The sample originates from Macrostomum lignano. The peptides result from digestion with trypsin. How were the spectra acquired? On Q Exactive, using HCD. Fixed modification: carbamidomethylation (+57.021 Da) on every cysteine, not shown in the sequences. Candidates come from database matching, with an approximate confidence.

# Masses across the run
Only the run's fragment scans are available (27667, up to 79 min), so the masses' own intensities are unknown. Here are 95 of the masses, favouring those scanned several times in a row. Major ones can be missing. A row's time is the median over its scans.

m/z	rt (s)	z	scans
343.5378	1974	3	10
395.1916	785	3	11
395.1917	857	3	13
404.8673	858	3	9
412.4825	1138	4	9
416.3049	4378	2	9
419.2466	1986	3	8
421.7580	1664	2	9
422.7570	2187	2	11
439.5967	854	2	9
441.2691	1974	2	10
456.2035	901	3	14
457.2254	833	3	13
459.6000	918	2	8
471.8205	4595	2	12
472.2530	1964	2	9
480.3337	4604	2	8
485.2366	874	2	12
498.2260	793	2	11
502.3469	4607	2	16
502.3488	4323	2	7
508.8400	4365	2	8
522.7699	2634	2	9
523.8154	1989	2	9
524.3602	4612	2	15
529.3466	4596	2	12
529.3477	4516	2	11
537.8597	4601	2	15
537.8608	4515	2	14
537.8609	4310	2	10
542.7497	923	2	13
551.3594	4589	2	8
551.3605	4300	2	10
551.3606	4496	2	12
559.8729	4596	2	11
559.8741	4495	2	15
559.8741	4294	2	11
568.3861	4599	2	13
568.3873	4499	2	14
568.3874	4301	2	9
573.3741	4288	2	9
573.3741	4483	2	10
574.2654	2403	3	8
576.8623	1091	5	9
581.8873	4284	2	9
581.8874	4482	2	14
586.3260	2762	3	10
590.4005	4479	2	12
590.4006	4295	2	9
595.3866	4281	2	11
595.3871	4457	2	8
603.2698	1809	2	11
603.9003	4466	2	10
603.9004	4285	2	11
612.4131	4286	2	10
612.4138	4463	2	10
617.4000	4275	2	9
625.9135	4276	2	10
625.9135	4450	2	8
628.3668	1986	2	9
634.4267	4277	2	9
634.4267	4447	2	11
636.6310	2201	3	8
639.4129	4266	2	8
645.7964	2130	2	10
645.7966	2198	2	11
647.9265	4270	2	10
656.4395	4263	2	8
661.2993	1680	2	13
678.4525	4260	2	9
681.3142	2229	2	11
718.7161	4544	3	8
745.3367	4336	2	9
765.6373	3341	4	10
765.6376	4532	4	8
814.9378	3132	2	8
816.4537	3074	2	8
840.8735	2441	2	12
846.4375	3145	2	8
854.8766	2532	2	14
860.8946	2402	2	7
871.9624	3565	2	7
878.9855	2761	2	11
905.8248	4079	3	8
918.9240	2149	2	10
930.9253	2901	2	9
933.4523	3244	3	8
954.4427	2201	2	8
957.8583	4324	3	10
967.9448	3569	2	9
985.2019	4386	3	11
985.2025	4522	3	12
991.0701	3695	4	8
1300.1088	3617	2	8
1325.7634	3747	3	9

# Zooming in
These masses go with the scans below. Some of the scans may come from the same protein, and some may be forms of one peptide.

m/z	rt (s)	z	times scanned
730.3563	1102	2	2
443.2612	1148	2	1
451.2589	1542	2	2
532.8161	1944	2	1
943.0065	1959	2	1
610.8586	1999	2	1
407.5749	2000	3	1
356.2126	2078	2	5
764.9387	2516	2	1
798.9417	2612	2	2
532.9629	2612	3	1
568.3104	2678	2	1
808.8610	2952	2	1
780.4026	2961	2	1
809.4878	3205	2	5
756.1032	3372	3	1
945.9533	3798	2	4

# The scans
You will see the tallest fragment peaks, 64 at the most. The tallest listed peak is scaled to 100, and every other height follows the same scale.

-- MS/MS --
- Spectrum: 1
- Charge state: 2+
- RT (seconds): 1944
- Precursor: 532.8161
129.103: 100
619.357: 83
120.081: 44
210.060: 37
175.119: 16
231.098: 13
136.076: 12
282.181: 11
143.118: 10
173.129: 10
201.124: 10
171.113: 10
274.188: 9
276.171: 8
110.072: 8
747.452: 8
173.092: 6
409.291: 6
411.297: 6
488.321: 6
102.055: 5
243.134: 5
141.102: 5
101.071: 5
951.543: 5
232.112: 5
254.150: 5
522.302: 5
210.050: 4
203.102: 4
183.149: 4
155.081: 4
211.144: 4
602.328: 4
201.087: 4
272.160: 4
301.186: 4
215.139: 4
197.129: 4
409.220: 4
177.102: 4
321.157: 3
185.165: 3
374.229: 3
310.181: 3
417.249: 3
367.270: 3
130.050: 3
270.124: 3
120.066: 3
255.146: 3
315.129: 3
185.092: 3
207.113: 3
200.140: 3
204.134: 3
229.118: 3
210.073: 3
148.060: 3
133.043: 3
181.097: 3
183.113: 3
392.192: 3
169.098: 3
Putative IDs:
  LGFKPLAYR [99%]
From: 4-hydroxyphenylpyruvate dioxygenase (A0A1I8IMR3)
Ions assigned: imm. F (120.081), imm. Y (136.076), a2 (143.118), b2 (171.113), y1 (175.119), int PLA (282.181), y5^2 (310.181), y2-NH3 (321.157), y6^2 (374.229), y3-NH3 (392.192), y3 (409.220), y4 (522.302), y5-NH3 (602.328), y5 (619.357), y6 (747.452), y8 (951.543)

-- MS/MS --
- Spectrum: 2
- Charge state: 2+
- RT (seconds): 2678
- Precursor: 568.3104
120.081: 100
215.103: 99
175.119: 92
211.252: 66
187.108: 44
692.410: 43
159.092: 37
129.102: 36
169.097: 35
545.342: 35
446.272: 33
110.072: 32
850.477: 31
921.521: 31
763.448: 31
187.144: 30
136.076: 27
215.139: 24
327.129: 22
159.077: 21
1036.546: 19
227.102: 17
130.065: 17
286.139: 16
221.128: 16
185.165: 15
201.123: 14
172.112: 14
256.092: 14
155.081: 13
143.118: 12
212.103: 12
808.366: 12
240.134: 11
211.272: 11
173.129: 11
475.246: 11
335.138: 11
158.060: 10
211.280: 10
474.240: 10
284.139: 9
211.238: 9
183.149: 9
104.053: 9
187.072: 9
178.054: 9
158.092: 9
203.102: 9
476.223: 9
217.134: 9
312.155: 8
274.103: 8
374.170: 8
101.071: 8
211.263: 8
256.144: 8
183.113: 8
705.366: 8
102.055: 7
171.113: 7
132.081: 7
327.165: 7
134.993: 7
Putative IDs:
  VDASAFVSALR [99%]
From: cystathionine gamma-lyase (A0A1I8HKR2)
Ions assigned: imm. F (120.081), y1-NH3 (158.092), int AS (159.077), y1 (175.119), int DA (187.072), a2 (187.108), b2 (215.103), int DAS-H2O (256.092), int DAS (274.103), b3 (286.139), y4 (446.272), y5 (545.342), y6 (692.410), y7 (763.448), y8 (850.477), y9 (921.521), y10 (1036.546)

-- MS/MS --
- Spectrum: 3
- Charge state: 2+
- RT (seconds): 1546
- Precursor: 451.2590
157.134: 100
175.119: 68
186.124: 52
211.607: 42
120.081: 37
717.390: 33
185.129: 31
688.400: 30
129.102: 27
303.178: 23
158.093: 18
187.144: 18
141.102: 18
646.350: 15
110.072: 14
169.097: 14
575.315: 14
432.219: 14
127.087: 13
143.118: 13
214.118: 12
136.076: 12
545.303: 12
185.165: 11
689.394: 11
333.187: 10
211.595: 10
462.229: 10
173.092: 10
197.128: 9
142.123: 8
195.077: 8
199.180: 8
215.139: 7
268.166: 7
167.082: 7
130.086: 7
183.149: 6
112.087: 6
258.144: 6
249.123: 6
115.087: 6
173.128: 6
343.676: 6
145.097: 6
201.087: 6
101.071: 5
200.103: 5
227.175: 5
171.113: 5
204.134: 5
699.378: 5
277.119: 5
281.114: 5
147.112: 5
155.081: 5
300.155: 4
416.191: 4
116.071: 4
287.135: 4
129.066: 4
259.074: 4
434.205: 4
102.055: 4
Putative IDs:
  ALATLEGAR [95%]
From: cystathionine gamma-lyase (A0A1I8HKR2)
Ions assigned: imm. E (102.055), imm. R-NH3 (112.087), a2 (157.134), y1-NH3 (158.093), y1 (175.119), b2 (185.129), int LEG (300.155), y3 (303.178), y4 (432.219), y5 (545.303), y6 (646.350), y7-H2O (699.378), y7 (717.390)

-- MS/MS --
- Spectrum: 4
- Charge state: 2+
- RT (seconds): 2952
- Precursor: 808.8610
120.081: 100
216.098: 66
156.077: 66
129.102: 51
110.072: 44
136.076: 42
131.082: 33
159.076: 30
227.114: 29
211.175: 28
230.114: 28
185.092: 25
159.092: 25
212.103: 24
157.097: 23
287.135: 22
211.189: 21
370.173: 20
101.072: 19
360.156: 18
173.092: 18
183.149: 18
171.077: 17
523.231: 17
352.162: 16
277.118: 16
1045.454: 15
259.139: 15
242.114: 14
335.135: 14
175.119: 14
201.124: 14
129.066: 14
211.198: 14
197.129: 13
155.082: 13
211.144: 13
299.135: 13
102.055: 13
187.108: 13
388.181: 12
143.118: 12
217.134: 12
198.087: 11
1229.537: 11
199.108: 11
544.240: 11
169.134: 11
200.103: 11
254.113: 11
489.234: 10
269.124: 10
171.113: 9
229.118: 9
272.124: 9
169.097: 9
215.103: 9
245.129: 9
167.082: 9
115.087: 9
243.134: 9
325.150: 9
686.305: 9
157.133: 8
Putative IDs:
  SAGATPSPFDCWLAH [99%]
From: cystathionine gamma-lyase (A0A1I8HKR2)
Ions assigned: int AG-CO (101.072), imm. H (110.072), imm. F (120.081), int AG (129.066), a2 (131.082), int AT-H2O (155.082), y1 (156.077), int PS-CO (157.097), b2 (159.076), imm. W (159.092), int PS-H2O (167.082), int TP-CO (171.113), int AT (173.092), int PS (185.092), b3-H2O (198.087), int TP (199.108), int AGA (200.103), int GAT-H2O (212.103), b3 (216.098), int PF-CO (217.134), y2 (227.114), int GAT (230.114), int PF (245.129), a4 (259.139), b4-H2O (269.124), b4 (287.135), int PFD (360.156), b5-H2O (370.173), b5 (388.181), y8^2 (523.231), int PSPFD (544.240), y5 (686.305), y8 (1045.454), y10 (1229.537)

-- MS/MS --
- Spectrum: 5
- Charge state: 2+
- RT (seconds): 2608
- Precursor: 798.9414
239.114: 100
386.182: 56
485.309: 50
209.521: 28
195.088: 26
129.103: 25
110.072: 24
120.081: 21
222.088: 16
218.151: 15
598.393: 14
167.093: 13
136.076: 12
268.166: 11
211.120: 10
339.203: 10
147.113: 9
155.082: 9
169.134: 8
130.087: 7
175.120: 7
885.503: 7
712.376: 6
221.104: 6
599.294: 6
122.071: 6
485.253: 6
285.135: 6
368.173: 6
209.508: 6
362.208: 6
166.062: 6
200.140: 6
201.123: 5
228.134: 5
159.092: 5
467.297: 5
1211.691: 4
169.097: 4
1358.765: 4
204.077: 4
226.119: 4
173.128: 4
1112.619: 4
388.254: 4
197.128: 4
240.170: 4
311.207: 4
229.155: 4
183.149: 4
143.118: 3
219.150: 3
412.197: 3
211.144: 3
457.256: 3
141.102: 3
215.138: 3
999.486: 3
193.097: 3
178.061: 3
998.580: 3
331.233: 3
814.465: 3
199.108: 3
Putative IDs:
  THFVNLATDLPGLAK [99%]
From: cystathionine gamma-lyase (A0A1I8HKR2)
Ions assigned: imm. H (110.072), imm. F (120.081), y1-H2O (129.103), y1-NH3 (130.087), y1 (147.113), int PG (155.082), int LP-CO (183.149), y2-H2O (200.140), y2-NH3 (201.123), a2 (211.120), int LP (211.144), y2 (218.151), b2-H2O (221.104), int NL (228.134), b2 (239.114), int LPG (268.166), int HF (285.135), y3 (331.233), int PGLA (339.203), b3-H2O (368.173), b3 (386.182), y4 (388.254), a4 (457.256), b4 (485.253), y5 (485.309), y6 (598.393), b5 (599.294), b6 (712.376), y8 (814.465), y9 (885.503), y10 (998.580), b9 (999.486), y11 (1112.619), y12 (1211.691), y13 (1358.765)

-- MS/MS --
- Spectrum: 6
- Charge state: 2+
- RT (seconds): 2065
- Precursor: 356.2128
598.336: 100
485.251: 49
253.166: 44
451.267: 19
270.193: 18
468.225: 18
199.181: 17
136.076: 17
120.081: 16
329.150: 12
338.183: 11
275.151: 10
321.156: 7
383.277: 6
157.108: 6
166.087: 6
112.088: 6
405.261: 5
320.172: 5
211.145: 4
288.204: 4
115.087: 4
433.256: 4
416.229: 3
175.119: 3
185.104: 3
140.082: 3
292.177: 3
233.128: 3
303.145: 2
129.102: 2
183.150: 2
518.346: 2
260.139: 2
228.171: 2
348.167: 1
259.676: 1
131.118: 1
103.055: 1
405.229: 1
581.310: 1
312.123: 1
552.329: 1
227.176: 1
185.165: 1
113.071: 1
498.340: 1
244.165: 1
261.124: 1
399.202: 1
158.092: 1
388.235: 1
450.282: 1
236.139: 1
Putative IDs: unassigned

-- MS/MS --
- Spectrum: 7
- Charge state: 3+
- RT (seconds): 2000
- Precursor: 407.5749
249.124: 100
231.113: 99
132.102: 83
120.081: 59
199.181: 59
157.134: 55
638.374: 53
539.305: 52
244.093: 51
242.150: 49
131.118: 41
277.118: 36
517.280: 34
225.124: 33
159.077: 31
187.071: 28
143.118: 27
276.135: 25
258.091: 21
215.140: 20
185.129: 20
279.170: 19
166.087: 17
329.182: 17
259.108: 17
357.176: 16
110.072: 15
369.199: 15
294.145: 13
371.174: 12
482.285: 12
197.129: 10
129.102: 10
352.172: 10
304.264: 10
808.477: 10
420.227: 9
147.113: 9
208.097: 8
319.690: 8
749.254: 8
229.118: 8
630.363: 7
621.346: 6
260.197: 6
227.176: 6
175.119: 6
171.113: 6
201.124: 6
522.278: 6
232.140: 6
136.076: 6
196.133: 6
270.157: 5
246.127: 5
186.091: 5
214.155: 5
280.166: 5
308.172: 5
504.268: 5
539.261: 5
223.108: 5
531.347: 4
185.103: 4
Putative IDs:
  LIDAGIVGLHRG [99%]
From: Stress-induced-phosphoprotein 1 (BOX15_Mlig013126g1, A0A267G9A0)
Ions assigned: imm. H (110.072), y3^2 (185.103), a2 (199.181), b2 (227.176), y2 (232.140), y5^2 (270.157), y6^2 (319.690), y3-NH3 (352.172), y3 (369.199), y4 (482.285), y5-NH3 (522.278), y5 (539.305), y6-NH3 (621.346), y6 (638.374), y8 (808.477)

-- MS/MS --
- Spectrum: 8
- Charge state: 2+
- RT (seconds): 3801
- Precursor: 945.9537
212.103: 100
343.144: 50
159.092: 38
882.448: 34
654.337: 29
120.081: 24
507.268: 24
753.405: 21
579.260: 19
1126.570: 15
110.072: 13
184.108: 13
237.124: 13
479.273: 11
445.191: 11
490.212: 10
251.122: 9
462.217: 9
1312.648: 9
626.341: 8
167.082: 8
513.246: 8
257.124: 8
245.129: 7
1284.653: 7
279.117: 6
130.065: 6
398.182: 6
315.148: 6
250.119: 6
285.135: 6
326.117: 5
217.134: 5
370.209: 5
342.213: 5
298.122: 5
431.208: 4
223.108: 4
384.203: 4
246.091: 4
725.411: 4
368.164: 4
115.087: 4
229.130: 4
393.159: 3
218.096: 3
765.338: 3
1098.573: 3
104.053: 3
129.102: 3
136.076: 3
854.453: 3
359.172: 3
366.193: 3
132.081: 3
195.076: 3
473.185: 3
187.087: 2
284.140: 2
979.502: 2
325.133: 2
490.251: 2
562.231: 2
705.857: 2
Putative IDs:
  AANIHFVEPFWPNMFA [99%]
From: Large ribosomal subunit protein P1 (BOX15_Mlig009343g3, A0A267G194)
Ions assigned: imm. M (104.053), imm. H (110.072), a2 (115.087), imm. F (120.081), imm. W (159.092), int PN-CO (184.108), int PN (212.103), int PF-CO (217.134), int NM-CO (218.096), a3 (229.130), y2 (237.124), int PF (245.129), int NM (246.091), int MF-CO (251.122), b3 (257.124), int MF (279.117), int WP (284.140), int HF (285.135), a4 (342.213), int PNM (343.144), y3 (368.164), b4 (370.209), int HFV (384.203), int NMF (393.159), int WPN (398.182), int PFW (431.208), a5 (479.273), int PNMF (490.212), b9^2 (490.251), b5 (507.268), int HFVE (513.246), y5-NH3 (562.231), y5 (579.260), a6 (626.341), b6 (654.337), a7 (725.411), b7 (753.405), y6 (765.338), a8 (854.453), b8 (882.448), b9 (979.502), a10 (1098.573), b10 (1126.570), a11 (1284.653), b11 (1312.648)

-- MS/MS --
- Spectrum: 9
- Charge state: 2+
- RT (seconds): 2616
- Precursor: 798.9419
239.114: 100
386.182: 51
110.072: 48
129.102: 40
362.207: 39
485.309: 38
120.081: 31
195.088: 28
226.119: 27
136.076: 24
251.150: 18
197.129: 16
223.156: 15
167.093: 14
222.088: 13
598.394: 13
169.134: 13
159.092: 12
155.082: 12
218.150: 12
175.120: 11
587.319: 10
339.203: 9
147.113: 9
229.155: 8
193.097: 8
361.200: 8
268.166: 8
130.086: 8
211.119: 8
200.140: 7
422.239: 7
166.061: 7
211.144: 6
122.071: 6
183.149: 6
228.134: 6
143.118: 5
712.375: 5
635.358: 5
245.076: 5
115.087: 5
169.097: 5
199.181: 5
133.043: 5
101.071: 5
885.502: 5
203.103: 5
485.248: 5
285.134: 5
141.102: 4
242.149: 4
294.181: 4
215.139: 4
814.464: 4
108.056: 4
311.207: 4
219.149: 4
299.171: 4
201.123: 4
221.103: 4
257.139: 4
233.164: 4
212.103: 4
The same precursor as scan 5 and at about the same time. Shared peaks include that scan's b4, b6, y1, y2, y5, y6, y8 and y9.
Putative IDs:
  THFVNLATDLPGLAK [99%]
From: cystathionine gamma-lyase (A0A1I8HKR2)
Ions assigned: imm. H (110.072), imm. F (120.081), y1-H2O (129.102), y1-NH3 (130.086), y1 (147.113), int PG (155.082), int LP-CO (183.149), y2-H2O (200.140), y2-NH3 (201.123), a2 (211.119), int LP (211.144), y2 (218.150), b2-H2O (221.103), int NL (228.134), b2 (239.114), int GLA (242.149), int HF-CO (257.139), int LPG (268.166), int HF (285.134), int NLA (299.171), int PGLA (339.203), b3 (386.182), b4 (485.248), y5 (485.309), y6 (598.394), b6 (712.375), y8 (814.464), y9 (885.502)

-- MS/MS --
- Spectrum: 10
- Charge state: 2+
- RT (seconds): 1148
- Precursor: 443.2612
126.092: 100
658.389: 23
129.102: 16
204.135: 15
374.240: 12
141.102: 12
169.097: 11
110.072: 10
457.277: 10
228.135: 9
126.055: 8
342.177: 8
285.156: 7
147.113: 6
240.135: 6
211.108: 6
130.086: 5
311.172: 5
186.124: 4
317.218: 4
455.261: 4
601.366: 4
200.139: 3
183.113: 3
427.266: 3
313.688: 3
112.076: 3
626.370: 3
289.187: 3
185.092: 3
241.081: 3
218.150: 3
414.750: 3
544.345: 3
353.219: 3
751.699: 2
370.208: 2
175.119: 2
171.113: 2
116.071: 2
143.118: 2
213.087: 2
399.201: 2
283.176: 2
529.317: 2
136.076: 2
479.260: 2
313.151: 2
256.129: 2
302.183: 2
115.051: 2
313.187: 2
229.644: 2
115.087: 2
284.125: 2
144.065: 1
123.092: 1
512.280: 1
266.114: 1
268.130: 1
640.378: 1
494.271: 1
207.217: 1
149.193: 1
Putative IDs:
  GGLGGGRRR [85%]
From: non-specific serine/threonine protein kinase (A0A1I8IH56)
Ions assigned: b2 (115.051), y1 (175.119), a3 (200.139), b3 (228.135), b4 (285.156), b5 (342.177), b6 (399.201), y8^2 (414.750), y4 (544.345), y5 (601.366), y6 (658.389)

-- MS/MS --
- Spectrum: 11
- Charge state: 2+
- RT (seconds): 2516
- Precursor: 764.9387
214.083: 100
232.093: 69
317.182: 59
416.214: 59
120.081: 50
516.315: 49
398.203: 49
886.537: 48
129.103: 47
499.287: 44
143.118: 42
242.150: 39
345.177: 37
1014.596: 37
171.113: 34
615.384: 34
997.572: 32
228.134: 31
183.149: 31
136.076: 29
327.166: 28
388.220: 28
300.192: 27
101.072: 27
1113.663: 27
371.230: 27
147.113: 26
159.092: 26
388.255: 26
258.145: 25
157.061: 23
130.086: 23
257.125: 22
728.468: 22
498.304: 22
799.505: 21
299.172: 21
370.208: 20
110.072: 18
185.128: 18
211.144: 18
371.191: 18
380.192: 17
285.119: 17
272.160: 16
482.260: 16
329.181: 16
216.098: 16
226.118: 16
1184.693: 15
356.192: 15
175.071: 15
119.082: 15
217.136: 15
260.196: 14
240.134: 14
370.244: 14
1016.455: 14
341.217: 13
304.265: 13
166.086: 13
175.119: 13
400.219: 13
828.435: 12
Putative IDs:
  SSGLAVQSALVQQLK [99%]
From: cystathionine gamma-lyase (A0A1I8HKR2)
Ions assigned: imm. Q (101.072), y1-H2O (129.103), y1-NH3 (130.086), int GL-CO (143.118), y1 (147.113), b2-H2O (157.061), int GL (171.113), b2 (175.071), int LA (185.128), b3-H2O (214.083), int QS (216.098), int VQ (228.134), b3 (232.093), int SGL-H2O (240.134), int QL (242.150), int QQ (257.125), int SGL (258.145), y2 (260.196), int SAL (272.160), int AVQ (299.172), a4 (317.182), b4-H2O (327.166), int SGLA (329.181), int LVQ (341.217), b4 (345.177), int VQQ (356.192), int QQL (370.208), y3-H2O (370.244), y3-NH3 (371.230), a5 (388.220), y3 (388.255), b5-H2O (398.203), int QSAL (400.219), b5 (416.214), y4-H2O (498.304), y4-NH3 (499.287), y4 (516.315), y5 (615.384), y6 (728.468), y7 (799.505), y8 (886.537), y9-NH3 (997.572), y9 (1014.596), y10 (1113.663), y11 (1184.693)

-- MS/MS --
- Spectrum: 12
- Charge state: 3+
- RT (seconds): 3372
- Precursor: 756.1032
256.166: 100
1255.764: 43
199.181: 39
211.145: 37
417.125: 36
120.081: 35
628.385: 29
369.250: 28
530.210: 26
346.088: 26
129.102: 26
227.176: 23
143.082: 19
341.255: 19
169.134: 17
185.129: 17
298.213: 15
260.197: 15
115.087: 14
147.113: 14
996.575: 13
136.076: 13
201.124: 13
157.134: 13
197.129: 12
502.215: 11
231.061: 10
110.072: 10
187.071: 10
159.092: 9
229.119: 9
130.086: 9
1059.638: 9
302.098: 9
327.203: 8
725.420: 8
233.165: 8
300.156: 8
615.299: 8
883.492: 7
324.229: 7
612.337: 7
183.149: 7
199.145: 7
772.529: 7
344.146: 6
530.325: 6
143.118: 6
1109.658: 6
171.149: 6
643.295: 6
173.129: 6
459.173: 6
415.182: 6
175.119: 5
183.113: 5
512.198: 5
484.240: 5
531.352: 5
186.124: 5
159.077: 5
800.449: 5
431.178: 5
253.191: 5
Putative IDs:
  AALILADDDIPVTADKISAILK [90%]
From: Large ribosomal subunit protein P1 (BOX15_Mlig009343g3, A0A267G194)
Ions assigned: a2 (115.087), y1-H2O (129.102), y1-NH3 (130.086), b2 (143.082), y1 (147.113), b3 (256.166), y2 (260.197), int ALI (298.213), int LAD (300.156), int ADD (302.098), a4 (341.255), int DDI (344.146), int DDD (346.088), b4 (369.250), int LADD (415.182), int ADDD (417.125), int DDDI (459.173), int PVTAD (484.240), y10^2 (530.325), y5 (531.352), int PVTADK (612.337), y12^2 (628.385), y7 (772.529), y10 (1059.638), y12 (1255.764)

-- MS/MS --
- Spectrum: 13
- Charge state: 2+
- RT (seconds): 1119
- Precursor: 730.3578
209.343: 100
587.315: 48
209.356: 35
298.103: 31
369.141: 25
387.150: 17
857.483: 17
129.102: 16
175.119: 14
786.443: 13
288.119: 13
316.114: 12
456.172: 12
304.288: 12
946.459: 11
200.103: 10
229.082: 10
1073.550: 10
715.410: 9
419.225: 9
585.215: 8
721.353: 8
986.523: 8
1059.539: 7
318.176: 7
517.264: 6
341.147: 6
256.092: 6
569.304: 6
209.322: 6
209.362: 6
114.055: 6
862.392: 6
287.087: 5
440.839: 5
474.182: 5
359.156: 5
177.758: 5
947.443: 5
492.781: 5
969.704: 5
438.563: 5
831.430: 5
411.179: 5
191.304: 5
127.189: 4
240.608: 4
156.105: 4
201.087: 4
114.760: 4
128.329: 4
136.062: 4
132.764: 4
Putative IDs:
  [Acetyl]-ADSASEAAKPATGGGK [99%]
From: RRM domain-containing protein (BOX15_Mlig012539g2, A0A267G2Y4)
Ions assigned: b1 (114.055), y1-H2O (129.102), a2 (201.087), b2 (229.082), a3 (288.119), b3-H2O (298.103), b3 (316.114), y4 (318.176), a4 (359.156), b4-H2O (369.141), b4 (387.150), y5 (419.225), b5-H2O (456.172), b5 (474.182), y7-H2O (569.304), b6-H2O (585.215), y7 (587.315), y8 (715.410), prec-H2O^2 (721.353), y9 (786.443), y10 (857.483), y11 (986.523), y12 (1073.550)

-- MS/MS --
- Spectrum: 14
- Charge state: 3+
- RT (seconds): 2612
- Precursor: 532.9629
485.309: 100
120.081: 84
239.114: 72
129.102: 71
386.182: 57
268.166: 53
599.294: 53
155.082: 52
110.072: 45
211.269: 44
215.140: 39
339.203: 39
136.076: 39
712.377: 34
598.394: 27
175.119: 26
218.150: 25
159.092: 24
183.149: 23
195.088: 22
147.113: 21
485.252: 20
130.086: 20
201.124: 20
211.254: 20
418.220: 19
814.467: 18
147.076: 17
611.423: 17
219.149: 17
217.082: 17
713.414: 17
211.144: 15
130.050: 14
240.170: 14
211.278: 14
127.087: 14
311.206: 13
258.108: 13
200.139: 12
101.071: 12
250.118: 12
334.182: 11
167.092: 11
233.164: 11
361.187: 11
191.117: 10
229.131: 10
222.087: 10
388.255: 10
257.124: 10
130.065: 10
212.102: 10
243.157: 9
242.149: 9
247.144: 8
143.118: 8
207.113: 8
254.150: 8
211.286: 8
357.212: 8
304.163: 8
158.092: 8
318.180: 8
Same neutral mass as scan 5, in a different charge state and at about the same time. Shared peaks include that scan's b5, b6, y1, y2, y4, y5, y6 and y8.
Putative IDs:
  THFVNLATDLPGLAK [99%]
From: cystathionine gamma-lyase (A0A1I8HKR2)
Ions assigned: imm. H (110.072), imm. F (120.081), int PG-CO (127.087), y1-H2O (129.102), y1-NH3 (130.086), y1 (147.113), int PG (155.082), int LP-CO (183.149), y2-H2O (200.139), y2-NH3 (201.124), int LP (211.144), int TD (217.082), y2 (218.150), int FV-CO (219.149), b2 (239.114), int GLA (242.149), y5^2 (243.157), int FV (247.144), int LPG (268.166), int PGLA (339.203), y7^2 (357.212), int FVN (361.187), b3 (386.182), y4 (388.255), b4 (485.252), y5 (485.309), y6 (598.394), b5 (599.294), b6 (712.377), y7 (713.414), y8 (814.467)

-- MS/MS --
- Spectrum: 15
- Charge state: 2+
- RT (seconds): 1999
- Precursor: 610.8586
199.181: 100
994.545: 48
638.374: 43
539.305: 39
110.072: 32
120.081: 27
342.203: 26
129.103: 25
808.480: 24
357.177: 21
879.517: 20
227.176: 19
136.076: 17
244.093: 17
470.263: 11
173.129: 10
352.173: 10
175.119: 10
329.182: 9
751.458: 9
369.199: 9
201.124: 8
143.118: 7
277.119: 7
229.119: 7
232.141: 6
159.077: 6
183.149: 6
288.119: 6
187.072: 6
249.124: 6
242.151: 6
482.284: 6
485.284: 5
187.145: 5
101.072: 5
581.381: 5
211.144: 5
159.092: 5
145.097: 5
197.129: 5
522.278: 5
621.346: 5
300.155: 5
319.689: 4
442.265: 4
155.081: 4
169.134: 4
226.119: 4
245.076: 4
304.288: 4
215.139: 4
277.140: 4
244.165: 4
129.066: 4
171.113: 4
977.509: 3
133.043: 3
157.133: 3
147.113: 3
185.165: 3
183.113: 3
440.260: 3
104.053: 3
Same neutral mass as scan 7, at another charge and at about the same time. Recurring here: that scan's b2, y2, y3, y4, y5, y6, y6^2 and y8.
Putative IDs:
  LIDAGIVGLHRG [99%]
From: Stress-induced-phosphoprotein 1 (BOX15_Mlig013126g1, A0A267G9A0)
Ions assigned: int AG-CO (101.072), imm. H (110.072), int AG (129.066), int GI-CO (143.118), int DA-CO (159.077), int GI (171.113), int DA (187.072), a2 (199.181), int ID-CO (201.124), b2 (227.176), int ID (229.119), y2 (232.141), int AGI (242.151), int DAG (244.093), int IDA (300.155), y6^2 (319.689), b3 (342.203), y3-NH3 (352.173), int IDAG (357.177), y3 (369.199), y9^2 (440.260), a5 (442.265), b5 (470.263), y4 (482.284), y5-NH3 (522.278), y5 (539.305), y6-NH3 (621.346), y6 (638.374), y7 (751.458), y8 (808.480), y9 (879.517), y10-NH3 (977.509), y10 (994.545)

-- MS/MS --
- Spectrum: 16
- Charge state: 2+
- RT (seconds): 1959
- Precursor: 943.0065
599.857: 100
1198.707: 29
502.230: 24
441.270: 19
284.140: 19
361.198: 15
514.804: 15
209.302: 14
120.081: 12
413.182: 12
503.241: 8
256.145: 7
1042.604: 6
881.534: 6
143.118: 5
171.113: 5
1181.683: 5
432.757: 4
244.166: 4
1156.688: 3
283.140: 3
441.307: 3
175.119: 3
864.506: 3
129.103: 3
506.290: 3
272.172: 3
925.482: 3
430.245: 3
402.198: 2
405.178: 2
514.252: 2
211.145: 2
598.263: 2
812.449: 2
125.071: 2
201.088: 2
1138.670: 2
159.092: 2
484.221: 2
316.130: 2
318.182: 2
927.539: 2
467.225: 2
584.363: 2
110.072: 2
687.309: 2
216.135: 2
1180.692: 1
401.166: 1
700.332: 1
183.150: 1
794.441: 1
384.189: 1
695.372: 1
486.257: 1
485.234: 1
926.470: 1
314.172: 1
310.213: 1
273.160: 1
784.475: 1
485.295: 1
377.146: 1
Putative IDs: no confident match

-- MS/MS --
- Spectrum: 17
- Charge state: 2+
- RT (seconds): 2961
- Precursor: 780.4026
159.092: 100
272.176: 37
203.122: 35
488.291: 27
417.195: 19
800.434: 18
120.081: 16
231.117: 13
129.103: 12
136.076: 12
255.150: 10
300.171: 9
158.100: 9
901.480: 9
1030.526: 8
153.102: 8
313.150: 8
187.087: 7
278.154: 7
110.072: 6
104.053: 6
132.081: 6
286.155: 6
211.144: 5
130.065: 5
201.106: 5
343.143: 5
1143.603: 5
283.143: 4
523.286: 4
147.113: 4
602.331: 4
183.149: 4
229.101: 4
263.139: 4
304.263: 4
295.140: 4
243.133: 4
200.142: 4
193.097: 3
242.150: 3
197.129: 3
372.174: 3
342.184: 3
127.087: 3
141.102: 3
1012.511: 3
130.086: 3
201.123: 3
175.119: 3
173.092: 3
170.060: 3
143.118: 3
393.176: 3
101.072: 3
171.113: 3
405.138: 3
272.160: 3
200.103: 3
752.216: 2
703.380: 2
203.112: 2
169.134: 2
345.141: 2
Putative IDs:
  MVWIETPTNPLMK [99%]
From: cystathionine gamma-lyase (A0A1I8HKR2)
Ions assigned: imm. M (104.053), y1-H2O (129.103), y1-NH3 (130.086), y1 (147.113), imm. W (159.092), int PL-CO (183.149), a2 (203.122), int PL (211.144), b2 (231.117), int IE (243.133), int WI-CO (272.176), y2 (278.154), int VW (286.155), int PTN-H2O (295.140), int WI (300.171), int PTN (313.150), int PLM (342.184), b3 (417.195), y4 (488.291), int PTNPL (523.286), y5 (602.331), y6 (703.380), y7 (800.434), y8 (901.480), y9-H2O (1012.511), y9 (1030.526), y10 (1143.603)

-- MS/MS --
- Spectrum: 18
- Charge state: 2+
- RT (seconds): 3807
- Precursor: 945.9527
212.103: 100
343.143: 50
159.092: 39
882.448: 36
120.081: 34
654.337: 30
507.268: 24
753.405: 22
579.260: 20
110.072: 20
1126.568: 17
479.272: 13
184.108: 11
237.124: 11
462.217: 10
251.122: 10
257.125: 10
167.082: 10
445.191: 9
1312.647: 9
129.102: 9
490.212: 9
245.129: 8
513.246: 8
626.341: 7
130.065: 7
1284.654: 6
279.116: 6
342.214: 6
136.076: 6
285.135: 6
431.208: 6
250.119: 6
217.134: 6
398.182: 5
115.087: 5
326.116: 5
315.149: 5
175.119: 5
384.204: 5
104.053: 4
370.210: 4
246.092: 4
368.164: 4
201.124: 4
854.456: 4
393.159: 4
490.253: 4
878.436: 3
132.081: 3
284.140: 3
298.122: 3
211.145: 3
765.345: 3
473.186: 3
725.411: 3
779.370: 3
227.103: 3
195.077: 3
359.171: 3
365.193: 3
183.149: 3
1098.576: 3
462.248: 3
The same precursor as scan 8 and at about the same time. The peaks in common include scan 8's b8, b9^2, b10, b11, y2, y3, y5 and y6.
Putative IDs:
  AANIHFVEPFWPNMFA [99%]
From: Large ribosomal subunit protein P1 (BOX15_Mlig009343g3, A0A267G194)
Ions assigned: imm. M (104.053), imm. H (110.072), a2 (115.087), imm. F (120.081), imm. W (159.092), int PN-CO (184.108), int PN (212.103), int PF-CO (217.134), int EP (227.103), y2 (237.124), int PF (245.129), int NM (246.092), int MF-CO (251.122), b3 (257.125), int MF (279.116), int WP (284.140), int HF (285.135), a4 (342.214), int PNM (343.143), int NIH (365.193), y3 (368.164), b4 (370.210), int HFV (384.204), int NMF (393.159), int WPN (398.182), int PFW (431.208), a5 (479.272), int PNMF (490.212), b9^2 (490.253), b5 (507.268), int HFVE (513.246), y5 (579.260), a6 (626.341), b6 (654.337), a7 (725.411), b7 (753.405), y6 (765.345), a8 (854.456), b8 (882.448), a10 (1098.576), b10 (1126.568), a11 (1284.654), b11 (1312.647)

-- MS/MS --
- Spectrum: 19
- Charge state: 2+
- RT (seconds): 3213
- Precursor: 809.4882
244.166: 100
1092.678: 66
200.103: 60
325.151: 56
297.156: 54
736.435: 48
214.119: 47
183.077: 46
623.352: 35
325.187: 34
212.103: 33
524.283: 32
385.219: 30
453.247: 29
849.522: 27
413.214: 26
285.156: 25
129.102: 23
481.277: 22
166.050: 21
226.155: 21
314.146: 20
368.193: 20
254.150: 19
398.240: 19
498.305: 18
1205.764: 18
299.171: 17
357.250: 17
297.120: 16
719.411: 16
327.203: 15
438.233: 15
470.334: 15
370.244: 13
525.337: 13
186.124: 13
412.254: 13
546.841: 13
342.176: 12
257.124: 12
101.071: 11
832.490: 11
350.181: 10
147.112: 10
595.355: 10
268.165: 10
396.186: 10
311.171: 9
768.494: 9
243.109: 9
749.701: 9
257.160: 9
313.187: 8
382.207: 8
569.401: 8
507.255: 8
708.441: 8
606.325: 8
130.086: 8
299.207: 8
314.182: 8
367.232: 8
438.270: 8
Putative IDs: unassigned

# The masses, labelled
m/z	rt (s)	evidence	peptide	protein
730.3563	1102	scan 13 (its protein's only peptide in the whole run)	[Acetyl]-ADSASEAAKPATGGGK	RRM domain-containing protein (A0A267G2Y4) (rests on one peptide)
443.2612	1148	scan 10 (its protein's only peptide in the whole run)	GGLGGGRRR	non-specific serine/threonine protein kinase (A0A1I8IH56) (rests on one peptide)
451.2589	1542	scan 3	ALATLEGAR	cystathionine gamma-lyase (A0A1I8HKR2)
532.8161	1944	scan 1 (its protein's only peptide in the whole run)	LGFKPLAYR	4-hydroxyphenylpyruvate dioxygenase (A0A1I8IMR3) (rests on one peptide)
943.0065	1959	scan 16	not assigned	-
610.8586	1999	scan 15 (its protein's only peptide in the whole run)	LIDAGIVGLHRG	Stress-induced-phosphoprotein 1 (A0A267G9A0) (rests on one peptide)
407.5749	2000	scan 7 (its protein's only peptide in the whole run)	LIDAGIVGLHRG	Stress-induced-phosphoprotein 1 (A0A267G9A0) (rests on one peptide)
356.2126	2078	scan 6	not assigned	-
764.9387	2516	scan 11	SSGLAVQSALVQQLK	cystathionine gamma-lyase (A0A1I8HKR2)
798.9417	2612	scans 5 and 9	THFVNLATDLPGLAK	cystathionine gamma-lyase (A0A1I8HKR2)
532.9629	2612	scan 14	THFVNLATDLPGLAK	cystathionine gamma-lyase (A0A1I8HKR2)
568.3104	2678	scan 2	VDASAFVSALR	cystathionine gamma-lyase (A0A1I8HKR2)
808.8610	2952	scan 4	SAGATPSPFDCWLAH	cystathionine gamma-lyase (A0A1I8HKR2)
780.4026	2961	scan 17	MVWIETPTNPLMK	cystathionine gamma-lyase (A0A1I8HKR2)
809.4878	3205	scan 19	not assigned	-
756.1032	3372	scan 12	AALILADDDIPVTADKISAILK	Large ribosomal subunit protein P1 (A0A267G194)
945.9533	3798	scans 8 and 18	AANIHFVEPFWPNMFA	Large ribosomal subunit protein P1 (A0A267G194)

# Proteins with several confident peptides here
- Scans 2, 3, 4, 5, 9, 11, 14 and 17: 6 peptides of cystathionine gamma-lyase (A0A1I8HKR2). These scans cover residues 75-83, 89-103, 133-147, 157-169, 247-261 and 325-335 of its 424 residues.
- Scans 8, 12 and 18: 2 peptides of Large ribosomal subunit protein P1 (BOX15_Mlig009343g3, A0A267G194). These scans cover residues 17-54 of its 122 residues.